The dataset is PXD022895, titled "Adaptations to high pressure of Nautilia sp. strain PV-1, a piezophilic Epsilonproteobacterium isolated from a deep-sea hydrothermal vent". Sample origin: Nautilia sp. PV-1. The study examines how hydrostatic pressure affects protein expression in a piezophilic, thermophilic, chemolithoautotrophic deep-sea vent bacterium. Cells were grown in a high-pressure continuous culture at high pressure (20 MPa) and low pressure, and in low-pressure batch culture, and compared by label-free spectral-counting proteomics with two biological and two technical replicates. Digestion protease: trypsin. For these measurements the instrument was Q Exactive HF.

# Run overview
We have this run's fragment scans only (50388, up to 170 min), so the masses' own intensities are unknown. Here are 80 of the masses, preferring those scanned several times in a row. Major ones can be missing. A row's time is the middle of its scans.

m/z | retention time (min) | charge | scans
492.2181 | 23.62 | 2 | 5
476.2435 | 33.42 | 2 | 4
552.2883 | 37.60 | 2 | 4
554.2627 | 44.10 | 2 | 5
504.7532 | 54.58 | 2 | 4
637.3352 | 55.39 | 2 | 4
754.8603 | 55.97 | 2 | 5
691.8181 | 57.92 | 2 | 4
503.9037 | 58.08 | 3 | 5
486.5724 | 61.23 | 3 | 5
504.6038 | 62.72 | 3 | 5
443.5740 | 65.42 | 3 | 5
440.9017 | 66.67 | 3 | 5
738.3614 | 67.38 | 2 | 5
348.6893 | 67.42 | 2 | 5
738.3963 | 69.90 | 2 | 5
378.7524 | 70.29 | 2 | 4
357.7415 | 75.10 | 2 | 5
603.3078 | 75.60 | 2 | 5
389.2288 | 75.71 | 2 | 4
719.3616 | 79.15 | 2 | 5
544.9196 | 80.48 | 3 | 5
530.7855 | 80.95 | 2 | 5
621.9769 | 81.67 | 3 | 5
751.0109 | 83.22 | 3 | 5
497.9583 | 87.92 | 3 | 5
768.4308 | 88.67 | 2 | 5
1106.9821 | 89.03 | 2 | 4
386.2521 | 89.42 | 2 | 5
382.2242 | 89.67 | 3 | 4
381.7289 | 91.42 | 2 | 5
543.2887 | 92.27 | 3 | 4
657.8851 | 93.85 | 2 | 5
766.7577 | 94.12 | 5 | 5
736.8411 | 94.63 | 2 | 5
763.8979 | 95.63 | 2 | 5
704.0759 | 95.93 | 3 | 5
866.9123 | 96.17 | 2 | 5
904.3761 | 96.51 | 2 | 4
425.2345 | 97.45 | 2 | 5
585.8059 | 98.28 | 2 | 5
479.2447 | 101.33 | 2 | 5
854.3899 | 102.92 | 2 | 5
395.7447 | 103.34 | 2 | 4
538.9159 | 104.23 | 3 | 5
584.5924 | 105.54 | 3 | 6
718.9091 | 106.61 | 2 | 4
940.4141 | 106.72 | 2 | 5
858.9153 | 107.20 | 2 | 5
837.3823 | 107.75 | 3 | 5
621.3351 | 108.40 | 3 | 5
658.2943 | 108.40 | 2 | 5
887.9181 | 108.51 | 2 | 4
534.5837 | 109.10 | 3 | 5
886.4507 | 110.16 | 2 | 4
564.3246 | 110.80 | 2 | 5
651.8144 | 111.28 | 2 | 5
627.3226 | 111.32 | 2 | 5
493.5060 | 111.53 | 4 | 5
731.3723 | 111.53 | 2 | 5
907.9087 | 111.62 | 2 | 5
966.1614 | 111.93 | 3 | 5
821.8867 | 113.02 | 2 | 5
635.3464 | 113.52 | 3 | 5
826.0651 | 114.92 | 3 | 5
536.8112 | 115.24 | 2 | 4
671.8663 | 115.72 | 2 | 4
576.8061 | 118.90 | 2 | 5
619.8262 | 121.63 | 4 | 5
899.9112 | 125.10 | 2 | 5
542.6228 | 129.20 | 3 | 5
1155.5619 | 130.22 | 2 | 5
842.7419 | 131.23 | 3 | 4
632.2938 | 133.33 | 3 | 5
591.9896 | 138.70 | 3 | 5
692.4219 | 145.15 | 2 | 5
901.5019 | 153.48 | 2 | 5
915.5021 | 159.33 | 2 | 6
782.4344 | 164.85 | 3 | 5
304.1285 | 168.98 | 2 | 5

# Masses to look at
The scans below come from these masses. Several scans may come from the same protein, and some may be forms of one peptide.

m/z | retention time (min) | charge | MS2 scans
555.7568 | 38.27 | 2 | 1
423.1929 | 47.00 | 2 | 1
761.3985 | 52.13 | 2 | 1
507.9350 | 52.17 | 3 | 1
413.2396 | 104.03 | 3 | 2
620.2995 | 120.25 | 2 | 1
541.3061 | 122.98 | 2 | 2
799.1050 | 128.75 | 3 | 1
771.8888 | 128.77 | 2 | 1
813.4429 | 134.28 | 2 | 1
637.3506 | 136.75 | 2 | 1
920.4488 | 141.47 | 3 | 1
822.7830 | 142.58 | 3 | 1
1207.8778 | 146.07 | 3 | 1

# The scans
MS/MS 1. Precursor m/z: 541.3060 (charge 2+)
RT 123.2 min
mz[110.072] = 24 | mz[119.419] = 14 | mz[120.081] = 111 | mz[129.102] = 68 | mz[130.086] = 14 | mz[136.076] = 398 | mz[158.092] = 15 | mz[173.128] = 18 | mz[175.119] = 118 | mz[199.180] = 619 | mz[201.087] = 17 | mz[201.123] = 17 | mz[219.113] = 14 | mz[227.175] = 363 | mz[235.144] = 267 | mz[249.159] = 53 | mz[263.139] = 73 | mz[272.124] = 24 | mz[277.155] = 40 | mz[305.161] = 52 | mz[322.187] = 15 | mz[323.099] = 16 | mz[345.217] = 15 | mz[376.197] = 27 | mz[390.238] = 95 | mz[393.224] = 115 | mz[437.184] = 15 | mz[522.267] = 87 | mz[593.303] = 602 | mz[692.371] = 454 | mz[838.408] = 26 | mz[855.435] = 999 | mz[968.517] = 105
Sequences that fit:
* LLYVAEAFR	confident
Protein: Carbamoyl phosphate synthase large chain (carB, B9L7I5, Nautilia profundicola)
Fragment ions:
120.081,Imm-F
136.076,Imm-Y
158.092,y1-17
175.119,y1
199.180,a2
201.087,internal AE
219.113,internal AF
227.175,b2
235.144,internal YV-28
249.159,internal LY-28
263.139,internal YV
272.124,internal AEA
277.155,internal LY
305.161,y2-17
322.187,y2
376.197,y3-17
390.238,b3
393.224,y3
522.267,y4
593.303,y5
692.371,y6
838.408,y7-17
855.435,y7
968.517,y8

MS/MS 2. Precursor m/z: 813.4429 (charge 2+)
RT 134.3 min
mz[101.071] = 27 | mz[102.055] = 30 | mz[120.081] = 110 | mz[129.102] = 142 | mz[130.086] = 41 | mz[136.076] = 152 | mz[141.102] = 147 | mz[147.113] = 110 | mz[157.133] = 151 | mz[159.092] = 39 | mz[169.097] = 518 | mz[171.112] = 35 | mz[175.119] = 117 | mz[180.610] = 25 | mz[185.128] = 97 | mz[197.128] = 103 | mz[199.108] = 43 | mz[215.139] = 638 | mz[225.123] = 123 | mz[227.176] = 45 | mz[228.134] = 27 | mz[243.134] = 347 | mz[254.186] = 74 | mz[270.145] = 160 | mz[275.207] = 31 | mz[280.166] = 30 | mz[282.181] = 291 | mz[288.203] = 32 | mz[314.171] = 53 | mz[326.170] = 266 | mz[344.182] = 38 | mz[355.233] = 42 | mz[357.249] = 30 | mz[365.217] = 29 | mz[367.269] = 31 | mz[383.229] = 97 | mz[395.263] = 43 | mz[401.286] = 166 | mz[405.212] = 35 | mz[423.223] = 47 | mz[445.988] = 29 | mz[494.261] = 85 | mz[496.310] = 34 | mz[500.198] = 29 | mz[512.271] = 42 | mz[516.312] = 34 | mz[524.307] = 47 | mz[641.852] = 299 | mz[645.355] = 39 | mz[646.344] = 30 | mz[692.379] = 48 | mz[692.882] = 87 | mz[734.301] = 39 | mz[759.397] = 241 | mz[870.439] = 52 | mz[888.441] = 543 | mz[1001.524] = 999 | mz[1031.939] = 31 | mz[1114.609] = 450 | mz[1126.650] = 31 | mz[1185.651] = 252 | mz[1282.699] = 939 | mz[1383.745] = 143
Sequences that fit:
* EITPAILENEDLLR	confident
Protein: Carbamoyl phosphate synthase large chain (carB, B9L7I5, Nautilia profundicola)
Fragment ions:
102.055,a1
141.102,internal PA-28
157.133,internal AI-28
169.097,internal PA
171.112,internal TP-28
175.119,y1
185.128,internal AI
199.108,internal TP
215.139,a2
225.123,b2-18
227.176,internal IL
243.134,b2
270.145,internal TPA
282.181,internal PAI
288.203,y2
326.170,b3-18
344.182,b3
383.229,internal ITPA
395.263,internal PAIL
401.286,y3
423.223,b4-18
494.261,b5-18
512.271,b5
516.312,y4
524.307,internal PAILE
641.852,y11^2
645.355,y5
692.379,y12^2
759.397,y6
870.439,y7-18
888.441,y7
1001.524,y8
1114.609,y9
1185.651,y10
1282.699,y11
1383.745,y12

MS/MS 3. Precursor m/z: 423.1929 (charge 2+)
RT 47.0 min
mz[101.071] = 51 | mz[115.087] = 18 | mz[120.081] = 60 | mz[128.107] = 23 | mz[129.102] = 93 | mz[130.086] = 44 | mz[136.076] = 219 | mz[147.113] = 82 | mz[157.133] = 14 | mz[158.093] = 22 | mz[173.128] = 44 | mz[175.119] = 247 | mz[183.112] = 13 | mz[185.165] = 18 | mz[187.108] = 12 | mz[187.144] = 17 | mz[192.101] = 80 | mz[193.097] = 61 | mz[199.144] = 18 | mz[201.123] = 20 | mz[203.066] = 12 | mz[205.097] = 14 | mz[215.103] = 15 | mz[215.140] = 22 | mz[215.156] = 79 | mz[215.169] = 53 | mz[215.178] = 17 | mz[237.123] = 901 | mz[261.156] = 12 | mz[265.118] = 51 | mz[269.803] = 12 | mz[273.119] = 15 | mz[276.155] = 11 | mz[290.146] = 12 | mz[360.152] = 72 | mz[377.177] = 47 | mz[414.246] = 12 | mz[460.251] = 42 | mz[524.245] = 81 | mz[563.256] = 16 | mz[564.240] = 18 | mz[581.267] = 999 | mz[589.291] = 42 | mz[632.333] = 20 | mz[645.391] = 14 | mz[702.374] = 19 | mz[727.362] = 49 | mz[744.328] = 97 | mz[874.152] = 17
Sequences that fit:
* TYGFSDR	confident
Protein: Carbamoyl phosphate synthase large chain (carB, B9L7I5, Nautilia profundicola)
Fragment ions:
120.081,Imm-F
136.076,Imm-Y
158.093,y1-17
175.119,y1
203.066,internal SD
205.097,internal GF
237.123,a2
265.118,b2
273.119,y2-17
290.146,y2
360.152,y3-17
377.177,y3
524.245,y4
563.256,y5-18
564.240,y5-17
581.267,y5
744.328,y6

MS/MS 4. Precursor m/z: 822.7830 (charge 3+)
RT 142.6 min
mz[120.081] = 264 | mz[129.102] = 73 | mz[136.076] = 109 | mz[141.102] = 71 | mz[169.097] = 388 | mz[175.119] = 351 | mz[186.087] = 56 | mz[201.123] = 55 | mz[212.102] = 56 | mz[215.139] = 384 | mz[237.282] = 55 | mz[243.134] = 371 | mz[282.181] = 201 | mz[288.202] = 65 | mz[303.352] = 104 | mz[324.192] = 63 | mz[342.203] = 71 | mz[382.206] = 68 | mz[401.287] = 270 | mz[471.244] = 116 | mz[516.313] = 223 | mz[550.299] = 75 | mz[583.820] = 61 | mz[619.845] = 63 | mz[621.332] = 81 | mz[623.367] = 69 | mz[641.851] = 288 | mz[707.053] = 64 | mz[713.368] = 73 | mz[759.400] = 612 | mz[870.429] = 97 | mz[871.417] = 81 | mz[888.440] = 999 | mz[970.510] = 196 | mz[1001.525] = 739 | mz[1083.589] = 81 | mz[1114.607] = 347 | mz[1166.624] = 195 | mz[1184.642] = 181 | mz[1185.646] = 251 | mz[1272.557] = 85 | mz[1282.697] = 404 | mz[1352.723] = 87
Against scan 2, the neutral mass is about 840.46 Da heavier. Shared peaks include that scan's y4, y6, y7, y8, y9, y10, y11 and y11^2. Shifted by that mass: that scan's b3 to 1184.642 (b10 here), b5 to 1352.723 (b12 here).
Sequences that fit:
* EIVELEKEITPAILENEDLLR	confident
Protein: Carbamoyl phosphate synthase large chain (carB, B9L7I5, Nautilia profundicola)
Fragment ions:
141.102,internal PA-28
169.097,internal PA
175.119,y1
215.139,a2
243.134,b2
282.181,internal PAI
288.202,y2
324.192,b3-18
342.203,b3
401.287,y3
471.244,b4
516.313,y4
583.820,b10-18^2
641.851,y11^2
713.368,b6
759.400,y6
870.429,y7-18
871.417,y7-17
888.440,y7
970.510,b8
1001.525,y8
1083.589,b9
1114.607,y9
1166.624,b10-18
1184.642,b10
1185.646,y10
1282.697,y11
1352.723,b12

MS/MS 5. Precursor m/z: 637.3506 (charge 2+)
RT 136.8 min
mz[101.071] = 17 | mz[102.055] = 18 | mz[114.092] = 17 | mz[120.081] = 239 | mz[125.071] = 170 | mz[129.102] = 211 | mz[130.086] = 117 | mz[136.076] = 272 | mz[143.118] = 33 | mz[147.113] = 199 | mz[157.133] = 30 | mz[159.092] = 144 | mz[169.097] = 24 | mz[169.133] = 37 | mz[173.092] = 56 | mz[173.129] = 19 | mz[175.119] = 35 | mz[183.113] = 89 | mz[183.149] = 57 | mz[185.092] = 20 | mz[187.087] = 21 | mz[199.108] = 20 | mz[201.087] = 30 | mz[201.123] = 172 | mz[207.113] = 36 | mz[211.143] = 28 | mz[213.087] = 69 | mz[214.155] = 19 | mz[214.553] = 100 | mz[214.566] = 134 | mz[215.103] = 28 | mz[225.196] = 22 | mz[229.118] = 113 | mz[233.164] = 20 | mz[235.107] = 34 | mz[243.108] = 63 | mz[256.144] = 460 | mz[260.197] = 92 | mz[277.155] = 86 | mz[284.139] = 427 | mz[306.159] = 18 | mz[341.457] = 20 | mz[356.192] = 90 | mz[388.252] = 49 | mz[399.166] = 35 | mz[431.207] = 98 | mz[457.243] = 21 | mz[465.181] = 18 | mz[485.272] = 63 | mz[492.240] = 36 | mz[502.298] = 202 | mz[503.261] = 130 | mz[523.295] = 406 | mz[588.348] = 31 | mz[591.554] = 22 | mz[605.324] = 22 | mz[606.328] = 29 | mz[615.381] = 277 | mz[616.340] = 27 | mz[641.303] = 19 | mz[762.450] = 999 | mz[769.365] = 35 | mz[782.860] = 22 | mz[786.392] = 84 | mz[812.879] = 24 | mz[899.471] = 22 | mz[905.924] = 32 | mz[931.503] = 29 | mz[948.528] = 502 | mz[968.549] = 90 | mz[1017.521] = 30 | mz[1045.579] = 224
Sequences that fit:
* IDPWFLNQIK	confident
Protein: Carbamoyl phosphate synthase large chain (carB, B9L7I5, Nautilia profundicola)
Fragment ions:
101.071,Imm-Q
120.081,Imm-F
129.102,y1-18
130.086,y1-17
147.113,y1
159.092,Imm-W
185.092,internal DP-28
201.123,a2
213.087,internal DP
229.118,b2
243.108,internal NQ
256.144,internal PW-28
260.197,y2
284.139,internal PW
356.192,internal LNQ
388.252,y3
399.166,internal DPW
431.207,internal PWF
485.272,y4-17
502.298,y4
503.261,internal FLNQ
523.295,y8^2
615.381,y5
641.303,b5-18
762.450,y6
786.392,internal PWFLNQ
931.503,y7-17
948.528,y7
1045.579,y8

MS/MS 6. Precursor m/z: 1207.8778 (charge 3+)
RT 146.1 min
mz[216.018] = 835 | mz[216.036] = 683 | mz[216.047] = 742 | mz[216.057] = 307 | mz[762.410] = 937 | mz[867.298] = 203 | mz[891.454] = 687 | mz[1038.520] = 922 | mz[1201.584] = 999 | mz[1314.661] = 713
Sequences that fit:
* TIMYNC[+57.0215]NPETVSTDYDTSDVLYFEPITFER as its M+1 isotope	possible
Protein: Carbamoyl phosphate synthase large chain (carB, B9L7I5, Nautilia profundicola), if the peptide is right
Fragment ions:
762.410,y6
891.454,y7
1038.520,y8
1201.584,y9
1314.661,y10

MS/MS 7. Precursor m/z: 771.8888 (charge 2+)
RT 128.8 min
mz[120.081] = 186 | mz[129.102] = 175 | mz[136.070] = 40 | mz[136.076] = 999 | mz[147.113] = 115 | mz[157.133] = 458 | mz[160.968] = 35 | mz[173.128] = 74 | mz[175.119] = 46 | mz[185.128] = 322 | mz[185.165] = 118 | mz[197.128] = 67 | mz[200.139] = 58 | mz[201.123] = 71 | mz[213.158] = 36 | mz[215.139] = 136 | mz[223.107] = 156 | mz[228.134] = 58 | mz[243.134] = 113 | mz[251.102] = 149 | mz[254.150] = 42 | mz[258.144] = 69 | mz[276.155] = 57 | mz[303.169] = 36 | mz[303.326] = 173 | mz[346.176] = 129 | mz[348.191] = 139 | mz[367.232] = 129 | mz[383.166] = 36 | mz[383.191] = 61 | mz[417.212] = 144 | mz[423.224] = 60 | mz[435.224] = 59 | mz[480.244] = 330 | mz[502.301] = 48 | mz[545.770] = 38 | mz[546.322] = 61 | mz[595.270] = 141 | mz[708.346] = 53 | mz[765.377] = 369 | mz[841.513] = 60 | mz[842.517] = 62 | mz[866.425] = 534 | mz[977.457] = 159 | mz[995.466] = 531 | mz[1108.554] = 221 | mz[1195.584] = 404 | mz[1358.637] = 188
Sequences that fit:
* ALYSLETGLDGFEK	confident
Protein: Carbamoyl phosphate synthase large chain (carB, B9L7I5, Nautilia profundicola)
Fragment ions:
120.081,Imm-F
129.102,y1-18
136.076,Imm-Y
147.113,y1
157.133,a2
173.128,internal SL-28
185.128,b2
201.123,internal SL
215.139,internal LE-28
223.107,internal YS-28
243.134,internal LE
251.102,internal YS
258.144,y2-18
276.155,y2
348.191,b3
383.191,y7^2
417.212,b4-18
423.224,y3
435.224,b4
480.244,y4
545.770,y10-18^2
595.270,y5
765.377,y7
866.425,y8
977.457,y9-18
995.466,y9
1108.554,y10
1195.584,y11
1358.637,y12

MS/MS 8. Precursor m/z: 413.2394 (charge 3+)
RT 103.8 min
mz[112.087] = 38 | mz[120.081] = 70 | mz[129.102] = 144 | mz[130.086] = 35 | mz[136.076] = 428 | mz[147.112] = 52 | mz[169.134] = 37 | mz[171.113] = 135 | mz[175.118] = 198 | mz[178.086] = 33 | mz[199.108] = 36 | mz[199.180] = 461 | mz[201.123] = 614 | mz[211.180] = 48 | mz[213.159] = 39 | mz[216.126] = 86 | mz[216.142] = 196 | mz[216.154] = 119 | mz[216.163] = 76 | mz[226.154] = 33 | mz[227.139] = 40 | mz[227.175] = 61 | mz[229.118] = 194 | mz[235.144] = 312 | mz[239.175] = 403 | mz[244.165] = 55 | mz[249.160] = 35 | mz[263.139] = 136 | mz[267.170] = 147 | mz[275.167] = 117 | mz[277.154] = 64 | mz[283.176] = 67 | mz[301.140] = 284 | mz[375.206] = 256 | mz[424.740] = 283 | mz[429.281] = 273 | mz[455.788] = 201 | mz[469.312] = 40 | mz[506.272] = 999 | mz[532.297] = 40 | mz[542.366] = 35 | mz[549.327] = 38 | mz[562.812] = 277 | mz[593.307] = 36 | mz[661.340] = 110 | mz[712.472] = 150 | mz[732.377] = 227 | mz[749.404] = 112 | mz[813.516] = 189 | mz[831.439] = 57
Relative to scan 1, the neutral mass is about 156.10 Da heavier. The peaks in common include that scan's b2 and y1. Moved by the same mass: that scan's y3 to 549.327 (y4 here), y5 to 749.404 (y6 here).
Sequences that fit:
* LLYVAEAFRR	confident
Protein: Carbamoyl phosphate synthase large chain (carB, B9L7I5, Nautilia profundicola)
Fragment ions:
112.087,Imm-R-17
120.081,Imm-F
136.076,Imm-Y
171.113,internal VA
175.118,y1
199.180,a2
227.175,b2
235.144,internal YV-28
249.160,internal LY-28
263.139,internal YV
275.167,y4^2
277.154,internal LY
375.206,y6^2
424.740,y7^2
506.272,y8^2
532.297,b9^2
549.327,y4
562.812,y9^2
661.340,y5-17
732.377,y6-17
749.404,y6
831.439,y7-17

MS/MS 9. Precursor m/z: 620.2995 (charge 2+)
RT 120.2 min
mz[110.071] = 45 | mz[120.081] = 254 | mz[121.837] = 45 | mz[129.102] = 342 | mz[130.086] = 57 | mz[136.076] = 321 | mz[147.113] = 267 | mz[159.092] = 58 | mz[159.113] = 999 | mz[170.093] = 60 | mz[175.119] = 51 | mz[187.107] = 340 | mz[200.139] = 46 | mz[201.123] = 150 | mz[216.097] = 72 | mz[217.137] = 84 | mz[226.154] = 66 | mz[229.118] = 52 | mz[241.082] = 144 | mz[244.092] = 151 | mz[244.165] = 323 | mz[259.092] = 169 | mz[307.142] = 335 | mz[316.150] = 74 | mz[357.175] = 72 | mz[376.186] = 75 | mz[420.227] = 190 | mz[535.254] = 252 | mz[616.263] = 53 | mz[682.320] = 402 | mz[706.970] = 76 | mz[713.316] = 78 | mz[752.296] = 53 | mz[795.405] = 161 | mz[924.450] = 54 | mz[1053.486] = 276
Sequences that fit:
* SVEEIFDIC[+57.0215]K	confident
Protein: Carbamoyl phosphate synthase large chain (carB, B9L7I5, Nautilia profundicola)
Fragment ions:
120.081,Imm-F
129.102,y1-18
130.086,y1-17
147.113,y1
159.113,a2
187.107,b2
201.123,internal VE-28
229.118,internal VE
241.082,internal EE-18
259.092,internal EE
307.142,y2
316.150,b3
376.186,internal IFD
420.227,y3
535.254,y4
682.320,y5
795.405,y6
924.450,y7
1053.486,y8

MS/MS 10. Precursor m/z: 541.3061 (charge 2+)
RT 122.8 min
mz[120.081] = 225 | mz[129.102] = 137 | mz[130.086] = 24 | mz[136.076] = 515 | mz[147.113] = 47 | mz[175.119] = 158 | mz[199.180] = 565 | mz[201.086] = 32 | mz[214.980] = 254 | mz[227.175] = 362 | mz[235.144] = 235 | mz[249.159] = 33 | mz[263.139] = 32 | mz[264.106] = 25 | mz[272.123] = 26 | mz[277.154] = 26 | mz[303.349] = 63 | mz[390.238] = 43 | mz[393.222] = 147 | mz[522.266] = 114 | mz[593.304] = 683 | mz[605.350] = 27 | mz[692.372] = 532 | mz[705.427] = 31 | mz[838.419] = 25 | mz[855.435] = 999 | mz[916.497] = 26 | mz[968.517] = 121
Same precursor as scan 1 and at about the same time. Recurring here: scan 1's b3, y1, y3, y4, y5, y6, y7 and y8.
Sequences that fit:
* LLYVAEAFR	confident
Protein: Carbamoyl phosphate synthase large chain (carB, B9L7I5, Nautilia profundicola)
Fragment ions:
120.081,Imm-F
136.076,Imm-Y
175.119,y1
199.180,a2
201.086,internal AE
227.175,b2
235.144,internal YV-28
249.159,internal LY-28
263.139,internal YV
272.123,internal AEA
277.154,internal LY
390.238,b3
393.222,y3
522.266,y4
593.304,y5
692.372,y6
855.435,y7
968.517,y8

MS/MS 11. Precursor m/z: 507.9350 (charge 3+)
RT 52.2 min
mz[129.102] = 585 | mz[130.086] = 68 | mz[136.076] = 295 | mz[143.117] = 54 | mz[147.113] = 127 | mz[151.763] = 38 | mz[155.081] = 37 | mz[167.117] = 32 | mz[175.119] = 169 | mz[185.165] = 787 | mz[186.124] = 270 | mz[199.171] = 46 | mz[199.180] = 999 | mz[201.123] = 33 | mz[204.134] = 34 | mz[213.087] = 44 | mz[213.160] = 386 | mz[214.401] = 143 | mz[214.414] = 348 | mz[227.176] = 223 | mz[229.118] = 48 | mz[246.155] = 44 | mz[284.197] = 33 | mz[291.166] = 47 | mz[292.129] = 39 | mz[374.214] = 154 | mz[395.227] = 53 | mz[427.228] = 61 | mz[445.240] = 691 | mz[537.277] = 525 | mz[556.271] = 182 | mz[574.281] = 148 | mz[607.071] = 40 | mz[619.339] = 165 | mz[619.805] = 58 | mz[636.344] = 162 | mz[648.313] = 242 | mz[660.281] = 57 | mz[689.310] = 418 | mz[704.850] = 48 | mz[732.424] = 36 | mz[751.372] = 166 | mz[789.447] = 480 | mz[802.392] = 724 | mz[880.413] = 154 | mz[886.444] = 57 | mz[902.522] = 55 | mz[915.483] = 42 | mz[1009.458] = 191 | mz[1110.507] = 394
Sequences that fit:
* LIGKTEEDVYQAR	confident
Protein: Carbamoyl phosphate synthase large chain (carB, B9L7I5, Nautilia profundicola)
Fragment ions:
136.076,Imm-Y
175.119,y1
199.180,a2
227.176,b2
246.155,y2
284.197,b3
374.214,y3
537.277,y4
619.805,y10^2
636.344,y5
648.313,y11^2
704.850,y12^2
751.372,y6
880.413,y7
886.444,b8
1009.458,y8
1110.507,y9
Further peaks fit a co-eluting peptide: VLIDEPGSGK, charge 2, m/z 507.78; its peaks: y1 147.113, y2 204.134, b2 213.160, y3 291.166, y5 445.240, y6 574.281, y7 689.310, y8 802.392

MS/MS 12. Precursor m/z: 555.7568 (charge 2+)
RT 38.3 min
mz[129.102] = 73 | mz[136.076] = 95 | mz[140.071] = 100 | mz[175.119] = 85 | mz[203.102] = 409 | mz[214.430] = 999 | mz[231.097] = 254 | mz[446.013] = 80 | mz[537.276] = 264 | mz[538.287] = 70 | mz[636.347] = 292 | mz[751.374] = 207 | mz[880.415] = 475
Relative to scan 11, the neutral mass is about 411.28 Da lighter. Recurring here: that scan's y1, y4, y5, y6 and y7.
Sequences that fit:
* TEEDVYQAR	confident
Protein: Carbamoyl phosphate synthase large chain (carB, B9L7I5, Nautilia profundicola)
Fragment ions:
136.076,Imm-Y
175.119,y1
203.102,a2
231.097,b2
537.276,y4
636.347,y5
751.374,y6
880.415,y7

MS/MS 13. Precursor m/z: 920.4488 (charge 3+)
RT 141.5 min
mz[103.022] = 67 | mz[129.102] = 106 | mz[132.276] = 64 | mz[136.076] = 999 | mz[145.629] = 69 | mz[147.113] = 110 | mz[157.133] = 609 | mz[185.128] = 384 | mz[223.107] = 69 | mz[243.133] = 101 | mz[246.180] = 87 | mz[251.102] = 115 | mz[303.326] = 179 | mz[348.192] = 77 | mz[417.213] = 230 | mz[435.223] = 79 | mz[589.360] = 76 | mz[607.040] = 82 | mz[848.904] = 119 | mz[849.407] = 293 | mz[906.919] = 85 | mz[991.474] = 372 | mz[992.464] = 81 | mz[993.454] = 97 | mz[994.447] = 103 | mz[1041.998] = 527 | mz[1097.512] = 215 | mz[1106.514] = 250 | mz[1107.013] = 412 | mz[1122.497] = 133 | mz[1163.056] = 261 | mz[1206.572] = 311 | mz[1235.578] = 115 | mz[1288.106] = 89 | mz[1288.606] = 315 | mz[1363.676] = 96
Relative to scan 7, the neutral mass is about 1216.56 Da heavier. Shared peaks include scan 7's b2, b3, b4 and y1. Moved by the same mass, divided by the ion's charge: scan 7's y7^2 to 991.474 (y17^2 here).
Sequences that fit:
* ALYSLETGLDGFEKIEC[+57.0215]DEETLVK	confident
Protein: Carbamoyl phosphate synthase large chain (carB, B9L7I5, Nautilia profundicola)
Fragment ions:
129.102,y1-18
136.076,Imm-Y
147.113,y1
157.133,a2
185.128,b2
223.107,internal YS-28
243.133,internal LE
246.180,y2
251.102,internal YS
348.192,b3
417.213,y7^2
435.223,b4
589.360,y5
848.904,y14^2
991.474,y17^2
993.454,y8
1041.998,y18^2
1097.512,y19-18^2
1106.514,y19^2
1107.013,y19^2 isotope
1122.497,y9
1163.056,y20^2
1206.572,y21^2
1235.578,y10
1288.106,y22^2
1363.676,y11

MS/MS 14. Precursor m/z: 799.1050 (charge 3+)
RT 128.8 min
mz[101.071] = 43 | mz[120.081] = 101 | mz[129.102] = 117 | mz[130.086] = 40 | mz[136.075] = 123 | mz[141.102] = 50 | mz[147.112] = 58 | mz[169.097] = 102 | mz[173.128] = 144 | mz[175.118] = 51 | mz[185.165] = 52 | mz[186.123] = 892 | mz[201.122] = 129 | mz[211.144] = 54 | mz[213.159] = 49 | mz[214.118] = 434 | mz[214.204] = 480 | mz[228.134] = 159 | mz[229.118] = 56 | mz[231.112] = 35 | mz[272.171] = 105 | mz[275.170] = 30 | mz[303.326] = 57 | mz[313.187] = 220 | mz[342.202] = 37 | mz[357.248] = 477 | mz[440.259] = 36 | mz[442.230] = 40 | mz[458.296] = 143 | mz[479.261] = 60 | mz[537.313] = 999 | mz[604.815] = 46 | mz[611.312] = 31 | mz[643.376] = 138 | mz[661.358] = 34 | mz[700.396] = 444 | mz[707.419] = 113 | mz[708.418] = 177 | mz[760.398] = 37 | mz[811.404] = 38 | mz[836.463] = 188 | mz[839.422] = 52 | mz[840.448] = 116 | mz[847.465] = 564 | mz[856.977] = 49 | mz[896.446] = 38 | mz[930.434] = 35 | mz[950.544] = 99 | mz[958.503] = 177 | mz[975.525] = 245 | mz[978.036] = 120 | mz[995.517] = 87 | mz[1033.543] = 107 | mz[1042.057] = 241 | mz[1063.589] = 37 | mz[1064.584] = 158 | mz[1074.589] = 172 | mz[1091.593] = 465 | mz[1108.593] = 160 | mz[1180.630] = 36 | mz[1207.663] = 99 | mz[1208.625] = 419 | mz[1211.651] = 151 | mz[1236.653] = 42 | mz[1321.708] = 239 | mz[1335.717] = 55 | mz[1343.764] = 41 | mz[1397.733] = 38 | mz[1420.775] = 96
Sequences that fit:
* NVVELERPDGVIVQFGGQTPLK	confident
Protein: Carbamoyl phosphate synthase large chain (carB, B9L7I5, Nautilia profundicola)
Fragment ions:
101.071,Imm-Q
120.081,Imm-F
129.102,y1-18
130.086,y1-17
147.112,y1
185.165,internal VI-28
186.123,a2
211.144,internal PL
213.159,internal VI
214.118,b2
228.134,internal VQ
229.118,internal VE
313.187,b3
342.202,internal VEL
357.248,y3
442.230,b4
458.296,y4
479.261,y9-18^2
604.815,b11^2
643.376,y6
661.358,b12^2
700.396,y7
840.448,b7
847.465,y8
958.503,y9-17
975.525,y9
1033.543,y19-17^2
1042.057,y19^2
1074.589,y10
1091.593,y20^2
1180.630,a11
1208.625,b11
1321.708,b12
1343.764,y13
1420.775,b13
Further peaks fit a co-eluting peptide: SLGQFNLEGIPPAPR, charge 2, m/z 798.43; its peaks: y1 175.118, b2 201.122, y2 272.171, y4 440.259, y5 537.313, y7 707.419, b7 760.398, y8 836.463, y10 1063.589

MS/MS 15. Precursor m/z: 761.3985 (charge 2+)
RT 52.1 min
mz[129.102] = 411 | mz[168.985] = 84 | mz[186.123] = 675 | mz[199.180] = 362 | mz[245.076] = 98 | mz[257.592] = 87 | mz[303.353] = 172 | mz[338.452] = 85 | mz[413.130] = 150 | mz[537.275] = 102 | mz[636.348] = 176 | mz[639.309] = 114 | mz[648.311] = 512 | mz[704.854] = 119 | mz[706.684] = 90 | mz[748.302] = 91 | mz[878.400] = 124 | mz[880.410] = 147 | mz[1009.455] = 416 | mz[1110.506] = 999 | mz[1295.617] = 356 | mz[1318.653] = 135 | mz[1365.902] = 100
The same neutral mass as scan 11, in a different charge state and at about the same time. The peaks in common include that scan's y4, y5, y7, y8, y9, y11^2 and y12^2.
Sequences that fit:
* LIGKTEEDVYQAR	confident
Protein: Carbamoyl phosphate synthase large chain (carB, B9L7I5, Nautilia profundicola)
Fragment ions:
186.123,internal GK
199.180,a2
245.076,internal ED
537.275,y4
636.348,y5
639.309,y11-18^2
648.311,y11^2
704.854,y12^2
880.410,y7
1009.455,y8
1110.506,y9
1295.617,y11

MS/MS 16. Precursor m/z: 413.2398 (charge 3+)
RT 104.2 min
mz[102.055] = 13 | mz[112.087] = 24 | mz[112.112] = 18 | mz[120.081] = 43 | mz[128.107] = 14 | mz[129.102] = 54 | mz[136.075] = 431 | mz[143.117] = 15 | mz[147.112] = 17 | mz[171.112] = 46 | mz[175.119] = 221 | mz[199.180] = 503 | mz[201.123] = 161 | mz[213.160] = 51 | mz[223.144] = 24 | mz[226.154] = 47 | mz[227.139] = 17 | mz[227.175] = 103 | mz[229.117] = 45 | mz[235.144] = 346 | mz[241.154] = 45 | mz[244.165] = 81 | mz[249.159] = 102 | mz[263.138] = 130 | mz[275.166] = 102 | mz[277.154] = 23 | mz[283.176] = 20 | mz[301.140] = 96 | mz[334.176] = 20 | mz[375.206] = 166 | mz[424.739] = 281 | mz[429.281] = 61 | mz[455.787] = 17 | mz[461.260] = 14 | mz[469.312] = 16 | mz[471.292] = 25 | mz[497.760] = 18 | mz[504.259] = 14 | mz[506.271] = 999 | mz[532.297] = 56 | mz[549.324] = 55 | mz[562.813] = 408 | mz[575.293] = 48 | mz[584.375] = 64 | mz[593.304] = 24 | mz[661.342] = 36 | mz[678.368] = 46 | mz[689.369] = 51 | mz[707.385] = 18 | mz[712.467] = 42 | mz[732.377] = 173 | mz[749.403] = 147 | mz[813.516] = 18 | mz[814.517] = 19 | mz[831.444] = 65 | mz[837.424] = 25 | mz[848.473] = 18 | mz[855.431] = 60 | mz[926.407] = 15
Same precursor as scan 8 and at about the same time. The peaks in common include scan 8's y1, y4, y4^2, y6, y6^2, y7^2, y8^2 and y9^2.
Sequences that fit:
* LLYVAEAFRR	confident
Protein: Carbamoyl phosphate synthase large chain (carB, B9L7I5, Nautilia profundicola)
Fragment ions:
102.055,Imm-E
112.087,Imm-R-17
120.081,Imm-F
136.075,Imm-Y
143.117,internal VA-28
171.112,internal VA
175.119,y1
199.180,a2
227.175,b2
235.144,internal YV-28
249.159,internal LY-28
263.138,internal YV
275.166,y4^2
277.154,internal LY
334.176,internal YVA
375.206,y6^2
424.739,y7^2
461.260,y3-17
471.292,b4-18
497.760,y8-17^2
506.271,y8^2
532.297,b9^2
549.324,y4
562.813,y9^2
661.342,y5-17
678.368,y5
732.377,y6-17
749.403,y6
831.444,y7-17
848.473,y7

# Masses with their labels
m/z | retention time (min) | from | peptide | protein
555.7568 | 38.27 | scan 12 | TEEDVYQAR | carB
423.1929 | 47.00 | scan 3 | TYGFSDR | carB
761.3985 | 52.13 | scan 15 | LIGKTEEDVYQAR | carB
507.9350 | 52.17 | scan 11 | LIGKTEEDVYQAR | carB
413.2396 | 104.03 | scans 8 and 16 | LLYVAEAFRR | carB
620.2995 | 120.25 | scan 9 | SVEEIFDIC[+57.0215]K | carB
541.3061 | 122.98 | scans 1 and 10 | LLYVAEAFR | carB
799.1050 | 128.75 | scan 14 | NVVELERPDGVIVQFGGQTPLK | carB
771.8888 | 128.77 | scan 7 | ALYSLETGLDGFEK | carB
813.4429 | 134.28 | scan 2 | EITPAILENEDLLR | carB
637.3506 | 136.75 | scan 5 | IDPWFLNQIK | carB
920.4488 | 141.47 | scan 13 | ALYSLETGLDGFEKIEC[+57.0215]DEETLVK | carB
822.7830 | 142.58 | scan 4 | EIVELEKEITPAILENEDLLR | carB
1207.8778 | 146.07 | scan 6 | TIMYNC[+57.0215]NPETVSTDYDTSDVLYFEPITFER as its M+1 isotope (uncertain) | carB, if the peptide is right

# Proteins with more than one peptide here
- Scans 1, 2, 3, 4, 5, 7, 8, 9, 10, 11, 12, 13, 14, 15 and 16: 12 peptides of Carbamoyl phosphate synthase large chain (carB, B9L7I5, Nautilia profundicola). These scans cover residues 394-417, 427-436, 439-479, 483-489, 494-506 and 621-642 of its 1090 residues. Scan 6 may belong here too.